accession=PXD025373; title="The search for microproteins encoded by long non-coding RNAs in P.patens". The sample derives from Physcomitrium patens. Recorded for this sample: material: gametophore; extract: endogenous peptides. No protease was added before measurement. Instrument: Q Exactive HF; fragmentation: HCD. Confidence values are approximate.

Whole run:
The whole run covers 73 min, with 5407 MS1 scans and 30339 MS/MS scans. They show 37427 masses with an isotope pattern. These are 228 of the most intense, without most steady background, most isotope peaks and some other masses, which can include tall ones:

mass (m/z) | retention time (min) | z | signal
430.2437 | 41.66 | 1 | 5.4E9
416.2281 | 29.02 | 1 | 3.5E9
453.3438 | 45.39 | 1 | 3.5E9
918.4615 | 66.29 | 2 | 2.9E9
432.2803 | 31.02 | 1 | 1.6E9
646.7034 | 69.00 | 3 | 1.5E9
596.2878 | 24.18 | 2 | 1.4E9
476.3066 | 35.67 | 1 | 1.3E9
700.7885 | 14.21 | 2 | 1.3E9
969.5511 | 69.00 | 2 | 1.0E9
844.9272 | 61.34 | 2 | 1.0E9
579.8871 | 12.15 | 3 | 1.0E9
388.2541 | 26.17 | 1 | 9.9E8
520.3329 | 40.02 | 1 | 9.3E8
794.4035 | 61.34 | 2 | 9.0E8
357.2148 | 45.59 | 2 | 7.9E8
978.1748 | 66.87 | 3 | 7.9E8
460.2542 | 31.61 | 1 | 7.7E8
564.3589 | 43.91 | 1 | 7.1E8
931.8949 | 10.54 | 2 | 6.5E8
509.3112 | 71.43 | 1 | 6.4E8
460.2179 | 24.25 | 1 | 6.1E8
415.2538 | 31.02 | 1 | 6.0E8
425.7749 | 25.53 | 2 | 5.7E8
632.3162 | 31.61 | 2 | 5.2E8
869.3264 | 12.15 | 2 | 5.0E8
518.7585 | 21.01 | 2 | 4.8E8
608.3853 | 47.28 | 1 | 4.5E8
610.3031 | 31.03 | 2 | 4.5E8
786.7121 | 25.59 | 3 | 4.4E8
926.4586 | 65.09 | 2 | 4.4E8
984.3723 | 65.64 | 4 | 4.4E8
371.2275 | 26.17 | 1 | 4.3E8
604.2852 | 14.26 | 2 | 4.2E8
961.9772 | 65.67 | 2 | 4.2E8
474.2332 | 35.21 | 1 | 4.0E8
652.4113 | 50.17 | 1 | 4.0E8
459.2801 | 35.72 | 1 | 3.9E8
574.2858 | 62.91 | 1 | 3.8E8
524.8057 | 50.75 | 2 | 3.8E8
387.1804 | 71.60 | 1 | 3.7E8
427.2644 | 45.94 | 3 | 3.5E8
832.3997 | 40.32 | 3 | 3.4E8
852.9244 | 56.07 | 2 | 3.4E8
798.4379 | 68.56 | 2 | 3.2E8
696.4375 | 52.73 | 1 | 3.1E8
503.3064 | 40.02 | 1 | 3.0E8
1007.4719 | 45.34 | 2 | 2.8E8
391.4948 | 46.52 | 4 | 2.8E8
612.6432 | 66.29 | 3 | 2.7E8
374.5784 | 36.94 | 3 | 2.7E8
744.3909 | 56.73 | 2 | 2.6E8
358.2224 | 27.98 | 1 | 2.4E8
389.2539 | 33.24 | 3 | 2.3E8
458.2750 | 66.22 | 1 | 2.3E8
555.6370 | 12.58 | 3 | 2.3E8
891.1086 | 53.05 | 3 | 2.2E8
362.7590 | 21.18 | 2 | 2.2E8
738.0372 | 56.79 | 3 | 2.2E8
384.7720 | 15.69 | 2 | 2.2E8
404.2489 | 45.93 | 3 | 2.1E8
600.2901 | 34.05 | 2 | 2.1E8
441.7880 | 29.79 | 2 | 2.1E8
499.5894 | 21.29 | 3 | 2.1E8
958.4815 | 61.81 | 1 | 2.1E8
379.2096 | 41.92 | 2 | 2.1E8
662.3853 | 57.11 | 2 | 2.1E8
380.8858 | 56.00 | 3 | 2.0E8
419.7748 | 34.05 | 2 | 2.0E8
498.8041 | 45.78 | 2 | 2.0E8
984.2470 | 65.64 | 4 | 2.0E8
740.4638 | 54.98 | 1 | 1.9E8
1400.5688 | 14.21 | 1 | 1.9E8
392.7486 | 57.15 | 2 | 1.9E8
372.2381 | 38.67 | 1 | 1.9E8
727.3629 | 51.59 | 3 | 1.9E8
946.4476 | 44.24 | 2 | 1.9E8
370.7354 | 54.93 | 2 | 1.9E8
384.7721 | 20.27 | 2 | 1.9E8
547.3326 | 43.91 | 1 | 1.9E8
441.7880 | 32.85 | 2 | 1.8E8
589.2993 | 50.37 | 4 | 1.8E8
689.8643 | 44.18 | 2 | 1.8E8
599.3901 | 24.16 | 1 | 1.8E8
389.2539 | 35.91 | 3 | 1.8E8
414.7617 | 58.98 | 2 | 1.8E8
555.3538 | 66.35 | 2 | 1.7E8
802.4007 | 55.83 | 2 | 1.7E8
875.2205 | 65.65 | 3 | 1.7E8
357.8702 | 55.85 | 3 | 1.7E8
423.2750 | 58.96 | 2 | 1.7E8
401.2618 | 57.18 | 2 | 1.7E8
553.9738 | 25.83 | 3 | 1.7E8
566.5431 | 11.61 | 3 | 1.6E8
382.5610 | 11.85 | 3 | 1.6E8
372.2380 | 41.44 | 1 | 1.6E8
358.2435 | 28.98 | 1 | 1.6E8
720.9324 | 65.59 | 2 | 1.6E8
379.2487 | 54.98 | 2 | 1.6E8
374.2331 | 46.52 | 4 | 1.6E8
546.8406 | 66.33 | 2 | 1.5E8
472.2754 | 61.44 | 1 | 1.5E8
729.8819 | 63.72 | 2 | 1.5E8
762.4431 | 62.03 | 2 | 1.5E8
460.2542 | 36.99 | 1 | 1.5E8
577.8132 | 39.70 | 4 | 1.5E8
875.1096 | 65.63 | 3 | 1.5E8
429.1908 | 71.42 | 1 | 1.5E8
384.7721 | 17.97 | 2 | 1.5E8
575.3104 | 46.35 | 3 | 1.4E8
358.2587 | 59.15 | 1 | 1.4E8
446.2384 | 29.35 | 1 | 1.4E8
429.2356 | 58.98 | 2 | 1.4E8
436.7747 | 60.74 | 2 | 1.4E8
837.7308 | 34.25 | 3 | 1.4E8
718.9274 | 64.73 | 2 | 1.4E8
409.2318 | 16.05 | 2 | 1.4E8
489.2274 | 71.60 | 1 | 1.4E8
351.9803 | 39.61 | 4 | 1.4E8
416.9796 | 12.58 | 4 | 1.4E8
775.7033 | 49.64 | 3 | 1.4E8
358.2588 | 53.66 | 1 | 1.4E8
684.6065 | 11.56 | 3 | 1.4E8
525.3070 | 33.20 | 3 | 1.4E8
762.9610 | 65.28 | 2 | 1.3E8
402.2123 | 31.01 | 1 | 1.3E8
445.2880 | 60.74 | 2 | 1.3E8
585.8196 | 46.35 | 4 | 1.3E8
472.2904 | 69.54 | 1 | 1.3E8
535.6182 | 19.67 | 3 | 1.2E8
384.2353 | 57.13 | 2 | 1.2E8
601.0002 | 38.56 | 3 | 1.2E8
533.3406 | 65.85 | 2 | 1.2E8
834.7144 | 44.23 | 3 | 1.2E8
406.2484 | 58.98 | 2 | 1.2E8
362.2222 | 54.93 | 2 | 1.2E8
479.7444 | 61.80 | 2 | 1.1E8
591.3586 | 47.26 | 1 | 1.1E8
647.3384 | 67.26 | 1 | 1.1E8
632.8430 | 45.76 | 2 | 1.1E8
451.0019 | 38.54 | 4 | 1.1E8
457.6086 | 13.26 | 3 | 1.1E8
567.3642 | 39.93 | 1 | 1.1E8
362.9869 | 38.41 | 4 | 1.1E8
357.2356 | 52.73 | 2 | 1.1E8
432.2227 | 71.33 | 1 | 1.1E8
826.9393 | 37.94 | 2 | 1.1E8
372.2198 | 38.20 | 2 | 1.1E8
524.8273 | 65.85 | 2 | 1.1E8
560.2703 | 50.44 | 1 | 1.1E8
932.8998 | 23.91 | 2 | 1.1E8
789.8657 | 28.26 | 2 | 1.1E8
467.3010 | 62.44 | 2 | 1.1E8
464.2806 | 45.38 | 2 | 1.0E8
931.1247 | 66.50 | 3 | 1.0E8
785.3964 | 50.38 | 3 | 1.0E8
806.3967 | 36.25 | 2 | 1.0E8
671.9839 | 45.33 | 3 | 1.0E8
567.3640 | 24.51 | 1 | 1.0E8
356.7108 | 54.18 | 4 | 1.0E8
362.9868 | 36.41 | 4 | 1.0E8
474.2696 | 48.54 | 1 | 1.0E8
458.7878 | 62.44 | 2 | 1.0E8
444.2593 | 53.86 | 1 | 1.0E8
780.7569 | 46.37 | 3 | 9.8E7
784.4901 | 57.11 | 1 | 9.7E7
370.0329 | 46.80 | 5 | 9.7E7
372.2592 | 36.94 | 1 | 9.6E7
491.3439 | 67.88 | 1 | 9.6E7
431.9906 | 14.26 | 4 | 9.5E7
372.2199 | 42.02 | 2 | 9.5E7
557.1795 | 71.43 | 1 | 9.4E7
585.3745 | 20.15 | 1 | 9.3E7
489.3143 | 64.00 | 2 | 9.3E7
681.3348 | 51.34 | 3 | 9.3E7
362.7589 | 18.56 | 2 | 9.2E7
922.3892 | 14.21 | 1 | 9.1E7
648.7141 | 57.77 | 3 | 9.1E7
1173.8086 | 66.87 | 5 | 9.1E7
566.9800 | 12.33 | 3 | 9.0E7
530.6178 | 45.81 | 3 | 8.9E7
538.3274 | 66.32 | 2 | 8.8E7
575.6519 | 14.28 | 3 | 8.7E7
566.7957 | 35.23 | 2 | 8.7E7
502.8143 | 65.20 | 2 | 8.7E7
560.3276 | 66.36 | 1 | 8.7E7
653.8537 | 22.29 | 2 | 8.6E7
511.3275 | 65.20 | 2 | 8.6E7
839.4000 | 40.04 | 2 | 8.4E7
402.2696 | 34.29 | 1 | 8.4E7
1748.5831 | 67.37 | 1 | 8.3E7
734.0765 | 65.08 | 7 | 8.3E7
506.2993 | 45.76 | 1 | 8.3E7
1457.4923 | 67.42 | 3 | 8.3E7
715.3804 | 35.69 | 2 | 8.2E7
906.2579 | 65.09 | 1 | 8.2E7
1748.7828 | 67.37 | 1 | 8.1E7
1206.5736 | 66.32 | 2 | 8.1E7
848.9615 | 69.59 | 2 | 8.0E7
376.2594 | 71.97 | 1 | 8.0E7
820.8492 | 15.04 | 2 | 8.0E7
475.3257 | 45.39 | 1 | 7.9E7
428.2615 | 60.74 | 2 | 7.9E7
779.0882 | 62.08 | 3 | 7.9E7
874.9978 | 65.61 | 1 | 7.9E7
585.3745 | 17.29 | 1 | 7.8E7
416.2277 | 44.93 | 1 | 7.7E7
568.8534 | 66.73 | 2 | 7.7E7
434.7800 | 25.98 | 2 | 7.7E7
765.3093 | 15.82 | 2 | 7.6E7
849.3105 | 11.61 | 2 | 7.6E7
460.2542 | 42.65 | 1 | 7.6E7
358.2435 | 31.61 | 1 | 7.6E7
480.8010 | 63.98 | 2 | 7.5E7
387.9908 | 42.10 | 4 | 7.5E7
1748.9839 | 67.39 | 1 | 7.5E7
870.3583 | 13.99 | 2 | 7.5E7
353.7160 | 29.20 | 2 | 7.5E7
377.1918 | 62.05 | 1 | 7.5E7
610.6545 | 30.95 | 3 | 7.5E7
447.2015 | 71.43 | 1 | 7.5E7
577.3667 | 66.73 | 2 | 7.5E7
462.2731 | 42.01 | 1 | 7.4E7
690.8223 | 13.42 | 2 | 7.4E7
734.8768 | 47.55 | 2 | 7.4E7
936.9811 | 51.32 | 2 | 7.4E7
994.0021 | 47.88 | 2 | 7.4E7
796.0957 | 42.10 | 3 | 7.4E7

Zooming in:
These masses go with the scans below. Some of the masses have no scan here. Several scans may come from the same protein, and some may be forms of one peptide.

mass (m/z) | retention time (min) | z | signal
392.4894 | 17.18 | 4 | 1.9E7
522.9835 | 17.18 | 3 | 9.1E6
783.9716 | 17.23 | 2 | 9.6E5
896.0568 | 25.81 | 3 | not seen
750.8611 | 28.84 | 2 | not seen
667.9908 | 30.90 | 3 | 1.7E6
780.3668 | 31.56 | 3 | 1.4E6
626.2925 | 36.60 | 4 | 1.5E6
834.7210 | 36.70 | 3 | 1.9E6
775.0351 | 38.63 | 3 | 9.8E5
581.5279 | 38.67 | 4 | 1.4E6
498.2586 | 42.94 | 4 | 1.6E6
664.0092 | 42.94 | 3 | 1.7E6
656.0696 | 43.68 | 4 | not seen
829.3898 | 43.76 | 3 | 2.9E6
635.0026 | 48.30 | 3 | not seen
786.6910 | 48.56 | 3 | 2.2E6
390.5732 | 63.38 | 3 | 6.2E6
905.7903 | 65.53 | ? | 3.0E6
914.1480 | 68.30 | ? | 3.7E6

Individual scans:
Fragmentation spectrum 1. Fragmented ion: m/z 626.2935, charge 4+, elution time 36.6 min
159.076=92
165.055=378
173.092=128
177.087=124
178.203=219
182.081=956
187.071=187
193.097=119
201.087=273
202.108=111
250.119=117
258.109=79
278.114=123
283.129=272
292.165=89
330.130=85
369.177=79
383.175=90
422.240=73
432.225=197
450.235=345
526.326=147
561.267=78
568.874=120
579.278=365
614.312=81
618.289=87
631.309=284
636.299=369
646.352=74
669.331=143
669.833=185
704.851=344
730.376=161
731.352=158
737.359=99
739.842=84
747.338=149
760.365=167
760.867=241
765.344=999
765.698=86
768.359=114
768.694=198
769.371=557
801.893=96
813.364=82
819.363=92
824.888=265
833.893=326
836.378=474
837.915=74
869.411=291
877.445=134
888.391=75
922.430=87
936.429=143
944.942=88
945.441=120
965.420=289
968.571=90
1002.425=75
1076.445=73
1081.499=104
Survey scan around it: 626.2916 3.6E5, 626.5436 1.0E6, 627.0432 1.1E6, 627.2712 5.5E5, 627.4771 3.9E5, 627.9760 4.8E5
Ion assignments: 182.081 = y1, 283.129 = y2, 631.309 = y5, 730.376 = y6, 877.445 = y7, 1081.499 = y9, 669.331 = y11^2, 704.851 = y12^2, 769.371 = y13^2, 833.893 = y14^2, 869.411 = y15^2, 292.165 = b2, 450.235 = b4, 579.278 = b5, 636.299 = b6, 765.344 = b7, 383.175 = b7^2, 836.378 = b8, 965.420 = b9, 739.842 = b14^2, 813.364 = b15^2, 936.429 = b17^2, 760.365 = y13-H2O^2, 801.893 = y14-CH4SO^2, 824.888 = y14-H2O^2, 432.225 = b4-H2O, 561.267 = b5-H2O, 618.289 = b6-H2O, 747.338 = b7-H2O, 1076.445 = b10-H2O, 422.240 = a4, 159.076 = internal-SA, 173.092 = internal-AE-CO, 187.071 = internal-EG, 201.087 = internal-AE, 258.109 = internal-AEG, 330.130 = internal-EAE, 669.833 = y11^2+i, 760.867 = y13-H2O^2+i
Putative IDs:
- KYSAEGEAEEAKQGM[Oxidation]FVKGYTY: confident

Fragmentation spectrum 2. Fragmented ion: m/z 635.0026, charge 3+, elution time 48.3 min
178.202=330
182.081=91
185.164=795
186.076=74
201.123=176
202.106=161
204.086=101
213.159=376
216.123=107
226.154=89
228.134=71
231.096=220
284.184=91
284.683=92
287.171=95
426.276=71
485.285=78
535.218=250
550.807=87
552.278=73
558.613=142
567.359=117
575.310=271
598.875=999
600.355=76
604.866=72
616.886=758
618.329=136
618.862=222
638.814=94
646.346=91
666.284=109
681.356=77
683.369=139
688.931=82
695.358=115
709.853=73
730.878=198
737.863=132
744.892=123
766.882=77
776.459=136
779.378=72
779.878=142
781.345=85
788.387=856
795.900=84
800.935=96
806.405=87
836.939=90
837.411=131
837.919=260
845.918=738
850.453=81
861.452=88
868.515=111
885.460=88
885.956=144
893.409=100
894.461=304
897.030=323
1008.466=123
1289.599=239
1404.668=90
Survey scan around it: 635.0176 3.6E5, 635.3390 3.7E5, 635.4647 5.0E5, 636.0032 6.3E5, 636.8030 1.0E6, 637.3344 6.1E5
Ion assignments: 231.096 = y2, 552.278 = y5, 781.345 = y7, 1008.466 = y9, 1404.668 = y13, 766.882 = y14^2, 845.918 = y16^2, 213.159 = b2, 744.892 = b14^2, 836.939 = b16^2, 894.461 = b17^2, 837.411 = y16-NH3^2, 885.460 = b17-H2O^2, 885.956 = b17-NH3^2, 185.164 = a2, 287.171 = internal-TGK, 681.356 = internal-PLENLN, 837.919 = y16-NH3^2+i
Putative IDs:
- IVTGKGPLENLNDHLADP: confident

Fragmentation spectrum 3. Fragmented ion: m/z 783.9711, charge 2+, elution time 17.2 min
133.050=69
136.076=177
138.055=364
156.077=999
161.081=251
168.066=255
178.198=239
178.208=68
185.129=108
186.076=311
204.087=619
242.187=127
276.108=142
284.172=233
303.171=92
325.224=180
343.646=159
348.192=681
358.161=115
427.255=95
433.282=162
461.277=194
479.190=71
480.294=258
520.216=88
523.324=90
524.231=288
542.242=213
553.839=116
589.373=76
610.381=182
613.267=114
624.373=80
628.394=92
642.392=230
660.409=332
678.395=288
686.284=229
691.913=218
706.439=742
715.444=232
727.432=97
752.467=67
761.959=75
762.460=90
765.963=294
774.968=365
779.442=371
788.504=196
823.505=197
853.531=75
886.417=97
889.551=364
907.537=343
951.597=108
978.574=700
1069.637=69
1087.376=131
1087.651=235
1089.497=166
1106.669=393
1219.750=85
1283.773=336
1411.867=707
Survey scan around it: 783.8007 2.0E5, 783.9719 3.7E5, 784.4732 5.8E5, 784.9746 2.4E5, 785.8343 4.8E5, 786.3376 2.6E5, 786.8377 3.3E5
Ion assignments: 156.077 = y1, 284.172 = y2, 480.294 = y4, 678.395 = y6, 779.442 = y7, 907.537 = y8, 978.574 = y9, 1106.669 = y10, 553.839 = y10^2, 1219.750 = y11, 610.381 = y11^2, 691.913 = y12^2, 727.432 = y13^2, 185.129 = b2, 348.192 = b3, 461.277 = b4, 589.373 = b5, 660.409 = b6, 788.504 = b7, 889.551 = b8, 1087.651 = b10, 1283.773 = b12, 642.392 = b12^2, 1411.867 = b13, 706.439 = b13^2, 1069.637 = b10-H2O, 433.282 = a4, 774.968 = precursor-H2O^2, 242.187 = internal-LK, 325.224 = internal-PVK, 523.324 = internal-PTPVK, 136.076 = immonium Y
Putative IDs:
- LAYLKAKTPTPVKH: confident

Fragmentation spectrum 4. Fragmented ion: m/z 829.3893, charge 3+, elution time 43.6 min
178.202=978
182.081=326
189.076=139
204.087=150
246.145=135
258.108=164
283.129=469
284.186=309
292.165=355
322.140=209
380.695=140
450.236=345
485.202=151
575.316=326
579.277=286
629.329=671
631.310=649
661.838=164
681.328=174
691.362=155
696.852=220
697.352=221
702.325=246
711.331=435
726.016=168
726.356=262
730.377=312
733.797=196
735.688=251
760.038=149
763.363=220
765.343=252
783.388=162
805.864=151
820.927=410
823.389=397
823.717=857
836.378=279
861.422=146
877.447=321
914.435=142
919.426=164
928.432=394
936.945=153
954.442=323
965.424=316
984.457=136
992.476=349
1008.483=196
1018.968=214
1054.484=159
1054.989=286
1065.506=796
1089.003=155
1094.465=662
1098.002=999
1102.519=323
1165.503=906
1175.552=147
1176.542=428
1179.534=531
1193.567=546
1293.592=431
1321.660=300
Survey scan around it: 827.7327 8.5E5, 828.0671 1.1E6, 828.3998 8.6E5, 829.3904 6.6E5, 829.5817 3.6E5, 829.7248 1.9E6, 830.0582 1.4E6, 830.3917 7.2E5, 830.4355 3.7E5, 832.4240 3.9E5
Compared with scan 1, the neutral mass is about 16.00 Da lighter. Recurring here: that scan's b7, b8, b9, y1, y2, y5, y6 and y7. Moved by the same mass, divided by the ion's charge: that scan's b17^2 to 928.432, y9 to 1065.506, y12^2 to 696.852, y15^2 to 861.422.
Ion assignments: 182.081 = y1, 283.129 = y2, 631.310 = y5, 730.377 = y6, 877.447 = y7, 1008.483 = y8, 1065.506 = y9, 1193.567 = y10, 1321.660 = y11, 696.852 = y12^2, 861.422 = y15^2, 954.442 = y17^2, 1018.968 = y18^2, 1054.484 = y19^2, 1098.002 = y20^2, 1179.534 = y21^2, 292.165 = b2, 450.236 = b4, 579.277 = b5, 765.343 = b7, 836.378 = b8, 965.424 = b9, 1094.465 = b10, 1165.503 = b11, 1293.592 = b12, 711.331 = b13^2, 928.432 = b17^2, 992.476 = b18^2, 1102.519 = b20^2, 485.202 = y4-H2O, 1175.552 = y10-H2O, 1176.542 = y10-NH3, 1089.003 = y20-H2O^2, 702.325 = b13-H2O^2, 919.426 = b17-H2O^2, 823.389 = precursor-H2O^3, 823.717 = precursor-NH3^3, 258.108 = internal-AEG, 322.140 = internal-YSA, 697.352 = y12^2+i, 1054.989 = y19^2+i
Putative IDs:
- KYSAEGEAEEAKQGMFVKGYTY: confident

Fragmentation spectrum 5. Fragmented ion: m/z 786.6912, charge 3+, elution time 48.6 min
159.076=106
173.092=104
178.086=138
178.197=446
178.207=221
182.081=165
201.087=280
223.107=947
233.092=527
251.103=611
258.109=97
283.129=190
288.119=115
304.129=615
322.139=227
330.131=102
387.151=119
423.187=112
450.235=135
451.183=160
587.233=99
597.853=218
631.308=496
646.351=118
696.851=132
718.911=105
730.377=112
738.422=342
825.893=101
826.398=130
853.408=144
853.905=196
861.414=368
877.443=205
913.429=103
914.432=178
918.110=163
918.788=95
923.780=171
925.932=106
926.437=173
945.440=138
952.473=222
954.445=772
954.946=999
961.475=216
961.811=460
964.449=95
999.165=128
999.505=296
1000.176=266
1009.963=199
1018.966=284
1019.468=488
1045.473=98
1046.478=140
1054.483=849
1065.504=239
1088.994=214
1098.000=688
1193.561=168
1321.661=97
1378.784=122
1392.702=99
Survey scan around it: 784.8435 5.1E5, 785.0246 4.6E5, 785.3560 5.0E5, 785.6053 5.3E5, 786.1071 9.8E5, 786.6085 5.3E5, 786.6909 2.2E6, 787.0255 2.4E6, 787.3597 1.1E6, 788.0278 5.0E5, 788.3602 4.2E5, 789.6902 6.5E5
Compared with scan 4, this peptide measures about 128.09 Da lighter. Recurring here: scan 4's y10, y11, y12^2, y15^2, y17^2, y18^2, y19^2 and y20^2. Moved by the same mass: that scan's b4 to 322.139 (b3 here), b5 to 451.183 (b4 here).
Ion assignments: 182.081 = y1, 283.129 = y2, 631.308 = y5, 730.377 = y6, 877.443 = y7, 1065.504 = y9, 1193.561 = y10, 1321.661 = y11, 1392.702 = y12, 696.851 = y12^2, 825.893 = y14^2, 861.414 = y15^2, 925.932 = y16^2, 954.445 = y17^2, 1018.966 = y18^2, 1054.483 = y19^2, 1098.000 = y20^2, 251.103 = b2, 322.139 = b3, 451.183 = b4, 1088.994 = b20^2, 945.440 = y17-H2O^2, 1009.963 = y18-H2O^2, 1045.473 = y19-H2O^2, 233.092 = b2-H2O, 304.129 = b3-H2O, 223.107 = a2, 423.187 = a4, 159.076 = internal-SA, 173.092 = internal-AE-CO, 201.087 = internal-AE, 258.109 = internal-AEG, 288.119 = internal-SAE, 330.131 = internal-EAE, 387.151 = internal-AEGE, 450.235 = internal-KGYT, 826.398 = y14^2+i, 926.437 = y16^2+i, 954.946 = y17^2+i, 1019.468 = y18^2+i
Putative IDs:
- YSAEGEAEEAKQGMFVKGYTY: confident

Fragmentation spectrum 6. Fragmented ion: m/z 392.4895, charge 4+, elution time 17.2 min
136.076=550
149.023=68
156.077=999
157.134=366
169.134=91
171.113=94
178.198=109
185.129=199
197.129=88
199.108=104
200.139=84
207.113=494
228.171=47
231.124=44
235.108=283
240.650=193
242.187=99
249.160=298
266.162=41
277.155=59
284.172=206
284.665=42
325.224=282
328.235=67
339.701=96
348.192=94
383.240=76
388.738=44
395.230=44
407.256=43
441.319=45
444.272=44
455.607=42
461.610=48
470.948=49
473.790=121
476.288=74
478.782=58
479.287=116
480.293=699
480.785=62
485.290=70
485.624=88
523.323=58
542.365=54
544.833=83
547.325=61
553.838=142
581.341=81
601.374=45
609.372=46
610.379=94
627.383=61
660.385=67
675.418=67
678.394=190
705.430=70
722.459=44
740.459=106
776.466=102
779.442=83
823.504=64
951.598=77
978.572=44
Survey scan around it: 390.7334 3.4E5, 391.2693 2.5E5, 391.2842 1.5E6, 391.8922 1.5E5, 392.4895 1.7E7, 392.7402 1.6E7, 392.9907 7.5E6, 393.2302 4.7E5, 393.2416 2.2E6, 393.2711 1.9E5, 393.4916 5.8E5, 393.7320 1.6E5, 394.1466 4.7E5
Same neutral mass as scan 3, in a different charge state and at about the same time. The peaks in common include scan 3's y1, y2, y4, y6, y7, y9, y10^2 and y11^2.
Ion assignments: 156.077 = y1, 284.172 = y2, 383.240 = y3, 480.293 = y4, 240.650 = y4^2, 581.341 = y5, 678.394 = y6, 339.701 = y6^2, 779.442 = y7, 978.572 = y9, 553.838 = y10^2, 610.379 = y11^2, 407.256 = y11^3, 461.610 = y12^3, 485.290 = y13^3, 185.129 = b2, 348.192 = b3, 266.162 = y2-H2O, 660.385 = y6-H2O, 480.785 = y9-H2O^2, 544.833 = y10-H2O^2, 601.374 = y11-H2O^2, 157.134 = a2, 169.134 = internal-PV-CO, 171.113 = internal-TP-CO, 197.129 = internal-PV, 199.108 = internal-TP, 200.139 = internal-KA, 207.113 = internal-AY-CO, 228.171 = internal-VK, 235.108 = internal-AY, 242.187 = internal-LK, 249.160 = internal-YL-CO, 277.155 = internal-YL, 325.224 = internal-PVK, 328.235 = internal-KAK, 395.230 = internal-PTPV, 441.319 = internal-LKAK, 476.288 = internal-AYLK, 523.323 = internal-PTPVK, 136.076 = immonium Y, 485.624 = y13^3+i
Putative IDs:
- LAYLKAKTPTPVKH: confident

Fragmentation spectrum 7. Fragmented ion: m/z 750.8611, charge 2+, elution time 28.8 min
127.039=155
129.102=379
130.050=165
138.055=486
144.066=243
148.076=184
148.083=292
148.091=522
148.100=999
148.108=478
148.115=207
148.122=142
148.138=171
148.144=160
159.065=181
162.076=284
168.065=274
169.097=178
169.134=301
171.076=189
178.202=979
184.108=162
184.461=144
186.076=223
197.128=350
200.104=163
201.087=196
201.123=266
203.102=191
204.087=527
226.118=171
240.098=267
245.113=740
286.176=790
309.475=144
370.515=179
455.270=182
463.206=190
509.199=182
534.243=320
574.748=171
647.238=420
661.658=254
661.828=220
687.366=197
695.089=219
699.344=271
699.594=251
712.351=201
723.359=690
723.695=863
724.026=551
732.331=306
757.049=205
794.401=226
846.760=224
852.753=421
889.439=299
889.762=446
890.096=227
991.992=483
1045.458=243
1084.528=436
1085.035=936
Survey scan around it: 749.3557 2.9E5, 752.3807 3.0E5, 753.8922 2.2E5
Ion assignments: no assignments
Putative IDs: unassigned

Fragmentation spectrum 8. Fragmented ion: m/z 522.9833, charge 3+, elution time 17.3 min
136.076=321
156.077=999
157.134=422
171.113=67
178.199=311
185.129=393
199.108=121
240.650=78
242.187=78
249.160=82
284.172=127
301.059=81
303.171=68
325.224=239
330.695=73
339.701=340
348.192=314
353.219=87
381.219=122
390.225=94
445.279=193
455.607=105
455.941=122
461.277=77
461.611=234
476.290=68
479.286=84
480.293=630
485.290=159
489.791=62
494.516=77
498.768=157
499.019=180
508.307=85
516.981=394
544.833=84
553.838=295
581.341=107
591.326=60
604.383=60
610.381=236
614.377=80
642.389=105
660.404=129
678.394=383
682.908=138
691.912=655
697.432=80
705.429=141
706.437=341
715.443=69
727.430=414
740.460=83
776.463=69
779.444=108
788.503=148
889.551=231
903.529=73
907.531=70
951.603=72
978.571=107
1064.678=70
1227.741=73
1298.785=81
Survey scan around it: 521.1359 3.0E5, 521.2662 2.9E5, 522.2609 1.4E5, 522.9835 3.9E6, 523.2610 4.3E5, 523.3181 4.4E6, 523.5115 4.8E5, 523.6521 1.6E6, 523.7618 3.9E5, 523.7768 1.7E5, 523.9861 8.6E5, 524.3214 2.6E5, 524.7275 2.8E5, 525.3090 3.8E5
The same neutral mass as scan 3, in a different charge state and at about the same time. Shared peaks include that scan's y6, y7, y8, y9, y10^2, y11^2, y12^2 and y13^2.
Ion assignments: 156.077 = y1, 284.172 = y2, 480.293 = y4, 240.650 = y4^2, 581.341 = y5, 678.394 = y6, 339.701 = y6^2, 779.444 = y7, 390.225 = y7^2, 907.531 = y8, 978.571 = y9, 489.791 = y9^2, 553.838 = y10^2, 610.381 = y11^2, 691.912 = y12^2, 461.611 = y12^3, 727.430 = y13^2, 185.129 = b2, 348.192 = b3, 461.277 = b4, 660.404 = b6, 788.503 = b7, 889.551 = b8, 445.279 = b8^2, 642.389 = b12^2, 706.437 = b13^2, 330.695 = y6-H2O^2, 381.219 = y7-H2O^2, 544.833 = y10-H2O^2, 682.908 = y12-H2O^2, 485.290 = b9-NH3^2, 697.432 = b13-H2O^2, 157.134 = a2, 516.981 = precursor-H2O^3, 171.113 = internal-TP-CO, 199.108 = internal-TP, 242.187 = internal-LK, 325.224 = internal-PVK, 476.290 = internal-AYLK, 136.076 = immonium Y
Putative IDs:
- LAYLKAKTPTPVKH: confident

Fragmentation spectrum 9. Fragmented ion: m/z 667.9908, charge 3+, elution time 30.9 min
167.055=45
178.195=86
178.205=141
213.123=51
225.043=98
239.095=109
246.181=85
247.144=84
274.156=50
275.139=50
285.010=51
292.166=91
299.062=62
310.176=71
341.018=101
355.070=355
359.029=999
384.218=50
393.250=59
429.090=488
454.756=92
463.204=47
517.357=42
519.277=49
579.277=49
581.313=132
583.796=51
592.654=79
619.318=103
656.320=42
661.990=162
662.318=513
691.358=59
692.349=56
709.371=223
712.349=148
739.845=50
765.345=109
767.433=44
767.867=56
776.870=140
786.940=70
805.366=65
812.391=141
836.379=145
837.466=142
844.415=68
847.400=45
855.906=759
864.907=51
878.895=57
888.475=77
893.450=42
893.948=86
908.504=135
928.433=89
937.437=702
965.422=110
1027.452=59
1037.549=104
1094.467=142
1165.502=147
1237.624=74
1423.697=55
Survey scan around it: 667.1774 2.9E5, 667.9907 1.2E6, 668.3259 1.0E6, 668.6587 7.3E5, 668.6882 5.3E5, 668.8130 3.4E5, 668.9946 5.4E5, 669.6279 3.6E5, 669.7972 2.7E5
Compared with scan 4, this peptide measures about 484.20 Da lighter. Recurring here: that scan's b2, b5, b7, b8, b9, b10, b11 and b17^2. Shifted by that mass: scan 4's y6 to 246.181 (y2 here), y7 to 393.250 (y3 here), y9 to 581.313 (y5 here), y10 to 709.371 (y6 here), y11 to 837.466 (y7 here).
Ion assignments: 246.181 = y2, 393.250 = y3, 581.313 = y5, 709.371 = y6, 837.466 = y7, 908.504 = y8, 454.756 = y8^2, 1037.549 = y9, 519.277 = y9^2, 583.796 = y10^2, 1237.624 = y11, 619.318 = y11^2, 1423.697 = y13, 712.349 = y13^2, 776.870 = y14^2, 812.391 = y15^2, 855.906 = y16^2, 937.437 = y17^2, 292.166 = b2, 579.277 = b5, 765.345 = b7, 836.379 = b8, 965.422 = b9, 1094.467 = b10, 1165.502 = b11, 739.845 = b14^2, 805.366 = b15^2, 878.895 = b16^2, 928.433 = b17^2, 692.349 = y6-NH3, 767.867 = y14-H2O^2, 274.156 = b2-H2O, 275.139 = b2-NH3, 661.990 = precursor-H2O^3, 662.318 = precursor-NH3^3, 247.144 = internal-FV
Putative IDs:
- KYSAEGEAEEAKQGMFVK: confident

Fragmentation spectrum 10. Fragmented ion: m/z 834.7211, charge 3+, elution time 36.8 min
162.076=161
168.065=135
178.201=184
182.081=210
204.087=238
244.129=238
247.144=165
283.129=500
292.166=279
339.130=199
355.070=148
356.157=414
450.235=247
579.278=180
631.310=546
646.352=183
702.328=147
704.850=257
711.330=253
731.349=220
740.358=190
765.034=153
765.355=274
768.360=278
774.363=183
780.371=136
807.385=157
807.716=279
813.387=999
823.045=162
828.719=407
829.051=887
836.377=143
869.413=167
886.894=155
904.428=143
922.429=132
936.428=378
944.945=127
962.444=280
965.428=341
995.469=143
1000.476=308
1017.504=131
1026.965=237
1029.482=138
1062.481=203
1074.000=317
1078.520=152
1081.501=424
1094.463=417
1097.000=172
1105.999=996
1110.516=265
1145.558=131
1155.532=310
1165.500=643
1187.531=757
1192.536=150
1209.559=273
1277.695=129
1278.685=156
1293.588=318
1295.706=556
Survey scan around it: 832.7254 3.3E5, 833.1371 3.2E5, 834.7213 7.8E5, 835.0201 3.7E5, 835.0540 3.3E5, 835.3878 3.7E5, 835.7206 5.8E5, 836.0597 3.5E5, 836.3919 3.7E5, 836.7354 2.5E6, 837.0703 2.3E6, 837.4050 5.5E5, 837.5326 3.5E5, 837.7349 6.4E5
The same neutral mass as scan 1, in a different charge state and at about the same time. The peaks in common include that scan's b9, b17^2, y1, y2, y5, y9, y12^2 and y15^2.
Ion assignments: 182.081 = y1, 283.129 = y2, 631.310 = y5, 1081.501 = y9, 1209.559 = y10, 704.850 = y12^2, 869.413 = y15^2, 962.444 = y17^2, 1026.965 = y18^2, 1062.481 = y19^2, 1105.999 = y20^2, 1187.531 = y21^2, 292.166 = b2, 450.235 = b4, 579.278 = b5, 836.377 = b8, 965.428 = b9, 1094.463 = b10, 1165.500 = b11, 1293.588 = b12, 711.330 = b13^2, 886.894 = b16^2, 936.428 = b17^2, 1000.476 = b18^2, 1110.516 = b20^2, 1017.504 = y9-CH4SO, 1145.558 = y10-CH4SO, 1192.536 = y10-NH3, 1074.000 = y20-CH4SO^2, 1097.000 = y20-H2O^2, 1155.532 = y21-CH4SO^2, 702.328 = b13-H2O^2, 813.387 = precursor-CH4SO^3, 828.719 = precursor-H2O^3, 829.051 = precursor-NH3^3, 247.144 = internal-FV
Putative IDs:
- KYSAEGEAEEAKQGM[Oxidation]FVKGYTY: confident

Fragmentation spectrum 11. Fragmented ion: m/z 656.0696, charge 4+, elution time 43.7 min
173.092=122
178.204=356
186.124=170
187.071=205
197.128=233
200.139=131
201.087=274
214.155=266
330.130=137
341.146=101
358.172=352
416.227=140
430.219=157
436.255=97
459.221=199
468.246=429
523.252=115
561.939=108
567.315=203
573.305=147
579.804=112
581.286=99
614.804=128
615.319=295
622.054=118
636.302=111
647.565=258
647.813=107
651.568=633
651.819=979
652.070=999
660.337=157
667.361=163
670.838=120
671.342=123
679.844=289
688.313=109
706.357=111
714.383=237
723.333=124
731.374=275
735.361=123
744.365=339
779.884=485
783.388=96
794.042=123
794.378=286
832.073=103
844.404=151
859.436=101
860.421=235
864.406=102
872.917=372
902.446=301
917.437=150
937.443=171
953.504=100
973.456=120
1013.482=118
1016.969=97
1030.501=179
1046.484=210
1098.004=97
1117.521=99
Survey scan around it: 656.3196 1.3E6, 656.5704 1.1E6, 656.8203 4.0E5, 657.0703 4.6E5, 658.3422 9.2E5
Ion assignments: 468.246 = y4, 567.315 = y5, 714.383 = y6, 902.446 = y8, 1030.501 = y9, 579.804 = y10^2, 615.319 = y11^2, 679.844 = y12^2, 744.365 = y13^2, 779.884 = y14^2, 844.404 = y15^2, 872.917 = y16^2, 937.443 = y17^2, 1098.004 = y20^2, 794.042 = y22^3, 860.421 = b16^2, 1013.482 = y9-NH3, 670.838 = y12-H2O^2, 735.361 = y13-H2O^2, 864.406 = y16-NH3^2, 573.305 = b5-NH3, 660.337 = b6-NH3, 731.374 = b7-NH3, 859.436 = b8-H2O, 430.219 = b8-H2O^2, 917.437 = b9-NH3, 459.221 = b9-NH3^2, 1046.484 = b10-NH3, 523.252 = b10-H2O^2, 1117.521 = b11-NH3, 723.333 = b14-H2O^2, 214.155 = a2, 651.568 = precursor-H2O^4, 651.819 = precursor-NH3^4, 173.092 = internal-AE-CO, 186.124 = internal-GK, 187.071 = internal-EG, 200.139 = internal-AK, 201.087 = internal-AE, 330.130 = internal-EAE, 652.070 = precursor-NH3^4+i, 671.342 = y12-H2O^2+i, 794.378 = y22^3+i
Putative IDs:
- QLGKYSAEGEAEEAKQGMFVKGYT: confident

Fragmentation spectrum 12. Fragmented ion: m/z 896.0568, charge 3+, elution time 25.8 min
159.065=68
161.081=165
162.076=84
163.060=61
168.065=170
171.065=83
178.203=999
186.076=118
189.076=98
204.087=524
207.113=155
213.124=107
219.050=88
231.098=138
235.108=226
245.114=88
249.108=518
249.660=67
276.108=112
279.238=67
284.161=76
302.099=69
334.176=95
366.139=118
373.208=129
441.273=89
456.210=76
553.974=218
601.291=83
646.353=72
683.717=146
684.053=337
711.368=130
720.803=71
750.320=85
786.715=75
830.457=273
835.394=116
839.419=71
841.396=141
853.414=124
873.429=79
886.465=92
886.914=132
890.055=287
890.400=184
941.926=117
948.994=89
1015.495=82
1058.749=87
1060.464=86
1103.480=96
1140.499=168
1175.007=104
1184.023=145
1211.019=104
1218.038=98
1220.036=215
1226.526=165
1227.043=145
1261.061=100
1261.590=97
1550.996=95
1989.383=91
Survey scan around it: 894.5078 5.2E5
Ion assignments: no assignments
Putative IDs: not identified

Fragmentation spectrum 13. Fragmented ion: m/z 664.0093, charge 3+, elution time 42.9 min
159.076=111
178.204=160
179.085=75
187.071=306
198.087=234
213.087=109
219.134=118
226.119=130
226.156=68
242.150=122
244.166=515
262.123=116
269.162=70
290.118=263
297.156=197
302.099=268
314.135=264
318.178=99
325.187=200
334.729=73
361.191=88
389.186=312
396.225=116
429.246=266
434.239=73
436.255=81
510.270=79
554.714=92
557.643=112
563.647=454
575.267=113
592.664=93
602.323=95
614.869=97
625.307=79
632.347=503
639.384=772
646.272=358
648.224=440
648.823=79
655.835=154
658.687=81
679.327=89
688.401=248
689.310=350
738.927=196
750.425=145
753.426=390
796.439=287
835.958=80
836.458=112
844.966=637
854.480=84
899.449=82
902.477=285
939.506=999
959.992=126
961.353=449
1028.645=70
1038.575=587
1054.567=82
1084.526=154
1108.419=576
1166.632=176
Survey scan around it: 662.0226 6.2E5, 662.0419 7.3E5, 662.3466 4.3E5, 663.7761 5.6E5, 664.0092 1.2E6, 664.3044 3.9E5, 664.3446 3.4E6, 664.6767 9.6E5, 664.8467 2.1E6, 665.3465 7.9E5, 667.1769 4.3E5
Ion assignments: 318.178 = y3, 688.401 = y6, 1028.645 = y9, 614.869 = y11^2, 738.927 = y13^2, 796.439 = y14^2, 844.966 = y15^2, 563.647 = y15^3, 902.477 = y16^2, 959.992 = y17^2, 187.071 = b2, 302.099 = b3, 835.958 = y15-H2O^2, 836.458 = y15-NH3^2, 159.076 = a2, 314.135 = internal-PDT
Putative IDs:
- ADDPDTFAELKVKEIKNG: confident

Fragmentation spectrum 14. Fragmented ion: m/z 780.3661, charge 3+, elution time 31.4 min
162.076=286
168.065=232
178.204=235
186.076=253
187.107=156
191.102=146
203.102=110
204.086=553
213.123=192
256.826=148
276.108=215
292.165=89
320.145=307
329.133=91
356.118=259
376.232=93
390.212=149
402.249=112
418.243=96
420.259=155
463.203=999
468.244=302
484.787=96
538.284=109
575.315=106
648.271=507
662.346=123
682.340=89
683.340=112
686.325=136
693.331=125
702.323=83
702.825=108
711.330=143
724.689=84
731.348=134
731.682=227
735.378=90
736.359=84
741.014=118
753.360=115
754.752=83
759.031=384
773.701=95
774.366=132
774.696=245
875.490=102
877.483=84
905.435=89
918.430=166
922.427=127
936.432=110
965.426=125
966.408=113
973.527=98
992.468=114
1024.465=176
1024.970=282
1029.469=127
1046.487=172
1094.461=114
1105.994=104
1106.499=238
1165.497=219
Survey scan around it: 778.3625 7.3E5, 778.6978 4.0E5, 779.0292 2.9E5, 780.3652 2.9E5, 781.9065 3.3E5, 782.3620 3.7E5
Relative to scan 10, the neutral mass is about 163.07 Da lighter. The peaks in common include scan 10's b2, b9, b10, b11, b13^2 and b17^2. Shifted by that mass, divided by the ion's charge: scan 10's y5 to 468.244 (y4 here), y9 to 918.430 (y8 here), y10 to 1046.487 (y9 here), y20^2 to 1024.465 (y19^2 here), y21^2 to 1105.994 (y20^2 here).
Ion assignments: 468.244 = y4, 918.430 = y8, 1046.487 = y9, 1024.465 = y19^2, 1105.994 = y20^2, 292.165 = b2, 965.426 = b9, 1094.461 = b10, 1165.497 = b11, 711.330 = b13^2, 936.432 = b17^2, 1029.469 = y9-NH3, 992.468 = y19-CH4SO^2, 702.323 = b13-H2O^2, 759.031 = precursor-CH4SO^3, 774.366 = precursor-H2O^3, 774.696 = precursor-NH3^3, 702.825 = b13-H2O^2+i, 1024.970 = y19^2+i, 1106.499 = y20^2+i
Putative IDs:
- KYSAEGEAEEAKQGM[Oxidation]FVKGYT: probable

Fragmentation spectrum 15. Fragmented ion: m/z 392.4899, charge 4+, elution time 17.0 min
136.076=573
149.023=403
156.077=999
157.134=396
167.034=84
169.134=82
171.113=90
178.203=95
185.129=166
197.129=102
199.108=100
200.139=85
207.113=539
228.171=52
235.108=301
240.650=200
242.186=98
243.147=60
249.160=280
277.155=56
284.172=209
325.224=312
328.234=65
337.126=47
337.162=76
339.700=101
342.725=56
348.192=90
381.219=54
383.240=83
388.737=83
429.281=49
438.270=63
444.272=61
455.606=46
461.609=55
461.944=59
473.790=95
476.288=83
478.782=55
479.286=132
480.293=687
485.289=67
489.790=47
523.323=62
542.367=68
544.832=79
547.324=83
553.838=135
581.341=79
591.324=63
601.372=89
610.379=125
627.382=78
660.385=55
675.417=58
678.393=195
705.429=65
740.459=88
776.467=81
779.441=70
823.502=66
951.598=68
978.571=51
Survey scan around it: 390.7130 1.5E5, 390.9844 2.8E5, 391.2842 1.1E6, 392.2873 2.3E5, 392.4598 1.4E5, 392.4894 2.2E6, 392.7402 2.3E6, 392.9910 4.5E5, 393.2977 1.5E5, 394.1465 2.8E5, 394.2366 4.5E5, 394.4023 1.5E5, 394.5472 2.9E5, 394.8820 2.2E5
Same precursor as scan 6 and at about the same time. Shared peaks include scan 6's y6, y6^2, y7, y9, y10^2, y11^2, y12^3 and y13^3.
Ion assignments: 156.077 = y1, 284.172 = y2, 383.240 = y3, 480.293 = y4, 240.650 = y4^2, 581.341 = y5, 678.393 = y6, 339.700 = y6^2, 779.441 = y7, 978.571 = y9, 489.790 = y9^2, 553.838 = y10^2, 610.379 = y11^2, 461.609 = y12^3, 485.289 = y13^3, 185.129 = b2, 348.192 = b3, 660.385 = y6-H2O, 381.219 = y7-H2O^2, 544.832 = y10-H2O^2, 601.372 = y11-H2O^2, 157.134 = a2, 169.134 = internal-PV-CO, 171.113 = internal-TP-CO, 197.129 = internal-PV, 199.108 = internal-TP, 200.139 = internal-KA, 207.113 = internal-AY-CO, 228.171 = internal-VK, 235.108 = internal-AY, 242.186 = internal-LK, 249.160 = internal-YL-CO, 277.155 = internal-YL, 325.224 = internal-PVK, 328.234 = internal-KAK, 429.281 = internal-KAKT, 476.288 = internal-AYLK, 523.323 = internal-PTPVK, 136.076 = immonium Y, 461.944 = y12^3+i
Putative IDs:
- LAYLKAKTPTPVKH: confident

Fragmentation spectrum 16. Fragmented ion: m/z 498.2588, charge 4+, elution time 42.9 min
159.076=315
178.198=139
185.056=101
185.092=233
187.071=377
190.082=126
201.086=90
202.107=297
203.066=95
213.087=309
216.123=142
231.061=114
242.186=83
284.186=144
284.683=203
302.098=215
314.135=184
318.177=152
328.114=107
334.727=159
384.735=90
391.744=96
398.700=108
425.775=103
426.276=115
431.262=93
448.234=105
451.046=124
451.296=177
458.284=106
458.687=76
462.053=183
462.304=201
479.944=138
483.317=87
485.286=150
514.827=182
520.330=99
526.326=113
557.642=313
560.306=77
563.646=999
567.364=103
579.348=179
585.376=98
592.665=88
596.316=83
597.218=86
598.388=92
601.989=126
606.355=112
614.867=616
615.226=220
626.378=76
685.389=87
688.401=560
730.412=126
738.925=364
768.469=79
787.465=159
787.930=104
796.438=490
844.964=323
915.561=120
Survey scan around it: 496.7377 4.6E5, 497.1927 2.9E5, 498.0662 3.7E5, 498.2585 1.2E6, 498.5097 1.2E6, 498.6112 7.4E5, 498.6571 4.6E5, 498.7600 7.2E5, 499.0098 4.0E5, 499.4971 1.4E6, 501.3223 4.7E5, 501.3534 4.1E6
The same neutral mass as scan 13, at another charge and at about the same time. Shared peaks include scan 13's b3, y3, y6, y11^2, y13^2, y14^2, y15^2 and y15^3.
Ion assignments: 190.082 = y2, 318.177 = y3, 431.262 = y4, 560.306 = y5, 688.401 = y6, 787.465 = y7, 915.561 = y8, 458.284 = y8^2, 514.827 = y9^2, 579.348 = y10^2, 614.867 = y11^2, 738.925 = y13^2, 796.438 = y14^2, 844.964 = y15^2, 563.646 = y15^3, 601.989 = y16^3, 187.071 = b2, 302.098 = b3, 615.226 = b6, 606.355 = y11-NH3^2, 730.412 = y13-NH3^2, 787.930 = y14-NH3^2, 597.218 = b6-H2O, 159.076 = a2, 185.092 = internal-DP-CO, 201.086 = internal-AE, 203.066 = internal-DD-CO, 213.087 = internal-DP, 231.061 = internal-DD, 242.186 = internal-LK, 314.135 = internal-PDT, 328.114 = internal-DDP
Putative IDs:
- ADDPDTFAELKVKEIKNG: confident

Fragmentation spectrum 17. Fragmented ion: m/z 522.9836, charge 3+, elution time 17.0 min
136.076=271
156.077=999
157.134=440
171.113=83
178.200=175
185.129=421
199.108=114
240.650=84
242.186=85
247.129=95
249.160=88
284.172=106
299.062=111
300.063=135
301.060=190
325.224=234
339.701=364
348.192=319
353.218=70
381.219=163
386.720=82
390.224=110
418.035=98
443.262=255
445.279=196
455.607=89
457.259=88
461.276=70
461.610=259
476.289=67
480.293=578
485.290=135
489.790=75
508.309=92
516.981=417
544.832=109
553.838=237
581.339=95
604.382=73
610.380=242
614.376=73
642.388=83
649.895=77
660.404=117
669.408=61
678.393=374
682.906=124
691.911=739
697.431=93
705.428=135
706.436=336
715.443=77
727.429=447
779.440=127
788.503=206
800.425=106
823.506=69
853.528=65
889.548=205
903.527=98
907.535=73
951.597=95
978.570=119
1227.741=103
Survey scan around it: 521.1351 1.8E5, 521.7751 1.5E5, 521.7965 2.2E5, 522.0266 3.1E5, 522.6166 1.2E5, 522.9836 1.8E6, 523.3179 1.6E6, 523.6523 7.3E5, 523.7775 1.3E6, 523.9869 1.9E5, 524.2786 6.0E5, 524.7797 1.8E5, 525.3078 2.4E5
The same neutral mass as scan 6, at another charge and at about the same time. Shared peaks include scan 6's y5, y6, y6^2, y7, y9, y10^2, y11^2 and y12^3.
Ion assignments: 156.077 = y1, 284.172 = y2, 480.293 = y4, 240.650 = y4^2, 581.339 = y5, 678.393 = y6, 339.701 = y6^2, 779.440 = y7, 390.224 = y7^2, 907.535 = y8, 978.570 = y9, 489.790 = y9^2, 553.838 = y10^2, 610.380 = y11^2, 691.911 = y12^2, 461.610 = y12^3, 727.429 = y13^2, 185.129 = b2, 348.192 = b3, 461.276 = b4, 660.404 = b6, 788.503 = b7, 889.548 = b8, 445.279 = b8^2, 642.388 = b12^2, 706.436 = b13^2, 381.219 = y7-H2O^2, 544.832 = y10-H2O^2, 682.906 = y12-H2O^2, 443.262 = b4-H2O, 485.290 = b9-NH3^2, 697.431 = b13-H2O^2, 157.134 = a2, 516.981 = precursor-H2O^3, 171.113 = internal-TP-CO, 199.108 = internal-TP, 242.186 = internal-LK, 325.224 = internal-PVK, 476.289 = internal-AYLK, 136.076 = immonium Y
Putative IDs:
- LAYLKAKTPTPVKH: confident

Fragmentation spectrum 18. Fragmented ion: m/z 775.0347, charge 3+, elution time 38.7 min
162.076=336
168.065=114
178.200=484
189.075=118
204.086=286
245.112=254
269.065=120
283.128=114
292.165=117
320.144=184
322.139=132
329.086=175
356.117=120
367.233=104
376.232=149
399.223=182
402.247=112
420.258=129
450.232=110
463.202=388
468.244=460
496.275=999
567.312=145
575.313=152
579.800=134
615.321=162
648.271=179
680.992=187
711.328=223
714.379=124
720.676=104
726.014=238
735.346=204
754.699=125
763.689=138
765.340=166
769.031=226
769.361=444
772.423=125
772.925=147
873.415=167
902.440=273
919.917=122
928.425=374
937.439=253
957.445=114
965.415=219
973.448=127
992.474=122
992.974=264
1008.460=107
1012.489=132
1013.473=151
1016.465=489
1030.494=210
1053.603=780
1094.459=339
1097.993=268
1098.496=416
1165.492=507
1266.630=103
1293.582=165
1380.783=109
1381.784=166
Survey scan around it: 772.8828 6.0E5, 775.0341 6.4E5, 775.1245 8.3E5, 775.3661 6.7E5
Against scan 14, this peptide measures about 15.99 Da lighter. Shared peaks include scan 14's b2, b9, b10, b11, b13^2 and y4. Shifted by that mass, divided by the ion's charge: that scan's b17^2 to 928.425, y8 to 902.440, y9 to 1030.494, y19^2 to 1016.465, y20^2 to 1097.993.
Ion assignments: 283.128 = y2, 468.244 = y4, 567.312 = y5, 714.379 = y6, 902.440 = y8, 1030.494 = y9, 579.800 = y10^2, 615.321 = y11^2, 937.439 = y17^2, 1016.465 = y19^2, 1097.993 = y20^2, 292.165 = b2, 450.232 = b4, 765.340 = b7, 965.415 = b9, 1094.459 = b10, 1165.492 = b11, 1293.582 = b12, 711.328 = b13^2, 928.425 = b17^2, 992.474 = b18^2, 322.139 = y3-H2O, 1012.489 = y9-H2O, 1013.473 = y9-NH3, 919.917 = b17-NH3^2, 769.031 = precursor-H2O^3, 769.361 = precursor-NH3^3, 992.974 = b18^2+i, 1098.496 = y20^2+i
Putative IDs:
- KYSAEGEAEEAKQGMFVKGYT: confident

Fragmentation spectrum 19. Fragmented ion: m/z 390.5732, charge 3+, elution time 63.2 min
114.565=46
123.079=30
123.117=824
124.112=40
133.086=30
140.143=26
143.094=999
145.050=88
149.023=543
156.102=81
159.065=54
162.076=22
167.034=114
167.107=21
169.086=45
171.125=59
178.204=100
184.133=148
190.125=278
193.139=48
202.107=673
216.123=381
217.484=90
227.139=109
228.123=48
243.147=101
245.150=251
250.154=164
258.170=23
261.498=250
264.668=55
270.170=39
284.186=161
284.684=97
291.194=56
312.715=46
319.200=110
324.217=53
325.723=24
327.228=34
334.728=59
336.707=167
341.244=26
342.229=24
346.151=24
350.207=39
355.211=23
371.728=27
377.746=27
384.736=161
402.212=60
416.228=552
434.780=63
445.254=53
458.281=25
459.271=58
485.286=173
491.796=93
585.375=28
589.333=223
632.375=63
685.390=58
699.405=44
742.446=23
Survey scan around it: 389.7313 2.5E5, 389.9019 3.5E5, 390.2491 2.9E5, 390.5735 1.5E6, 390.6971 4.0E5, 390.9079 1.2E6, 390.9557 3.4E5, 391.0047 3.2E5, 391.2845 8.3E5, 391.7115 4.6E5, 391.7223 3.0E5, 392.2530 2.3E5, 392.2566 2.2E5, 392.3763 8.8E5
Ion assignments: no assignments
Putative IDs: unidentified

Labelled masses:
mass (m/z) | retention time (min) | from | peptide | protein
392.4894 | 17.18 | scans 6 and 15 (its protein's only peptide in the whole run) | LAYLKAKTPTPVKH | ATP synthase subunit e, mitochondrial (A0A2K1L8W5) (rests on one peptide)
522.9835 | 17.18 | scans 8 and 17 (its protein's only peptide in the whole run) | LAYLKAKTPTPVKH | ATP synthase subunit e, mitochondrial (A0A2K1L8W5) (rests on one peptide)
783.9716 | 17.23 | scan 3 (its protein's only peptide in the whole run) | LAYLKAKTPTPVKH | ATP synthase subunit e, mitochondrial (A0A2K1L8W5) (rests on one peptide)
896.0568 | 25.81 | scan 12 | unassigned | -
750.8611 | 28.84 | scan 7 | unassigned | -
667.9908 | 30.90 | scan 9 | KYSAEGEAEEAKQGMFVK | Fructose-bisphosphate aldolase (A0A2K1IRE6)
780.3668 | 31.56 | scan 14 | KYSAEGEAEEAKQGM[Oxidation]FVKGYT | Fructose-bisphosphate aldolase (A0A2K1IRE6)
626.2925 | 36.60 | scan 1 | KYSAEGEAEEAKQGM[Oxidation]FVKGYTY | Fructose-bisphosphate aldolase (A0A2K1IRE6)
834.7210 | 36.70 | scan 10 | KYSAEGEAEEAKQGM[Oxidation]FVKGYTY | Fructose-bisphosphate aldolase (A0A2K1IRE6)
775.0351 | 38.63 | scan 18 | KYSAEGEAEEAKQGMFVKGYT | Fructose-bisphosphate aldolase (A0A2K1IRE6)
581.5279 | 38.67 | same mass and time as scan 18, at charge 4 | KYSAEGEAEEAKQGMFVKGYT | Fructose-bisphosphate aldolase (A0A2K1IRE6)
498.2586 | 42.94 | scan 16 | ADDPDTFAELKVKEIKNG | PHYPADRAFT_124625
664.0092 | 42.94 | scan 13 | ADDPDTFAELKVKEIKNG | PHYPADRAFT_124625
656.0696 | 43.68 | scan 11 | QLGKYSAEGEAEEAKQGMFVKGYT | Fructose-bisphosphate aldolase (A0A2K1IRE6)
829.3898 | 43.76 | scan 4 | KYSAEGEAEEAKQGMFVKGYTY | Fructose-bisphosphate aldolase (A0A2K1IRE6)
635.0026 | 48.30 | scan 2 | IVTGKGPLENLNDHLADP | PHYPADRAFT_124625
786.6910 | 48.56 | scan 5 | YSAEGEAEEAKQGMFVKGYTY | Fructose-bisphosphate aldolase (A0A2K1IRE6)
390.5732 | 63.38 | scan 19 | unassigned | -
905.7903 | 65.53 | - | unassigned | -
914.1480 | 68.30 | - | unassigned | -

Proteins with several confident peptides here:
- Scans 1, 4, 5, 9, 10, 11, 14 and 18: 5 peptides of Fructose-bisphosphate aldolase (LOC112274252, A0A2K1IRE6). These scans cover residues 369-393 of its 393 residues.
- Scans 2, 13 and 16: 2 peptides of Chlorophyll a-b binding protein, chloroplastic (PHYPADRAFT_124625, P20866). These scans cover residues 202-219 and 234-251 of its 267 residues.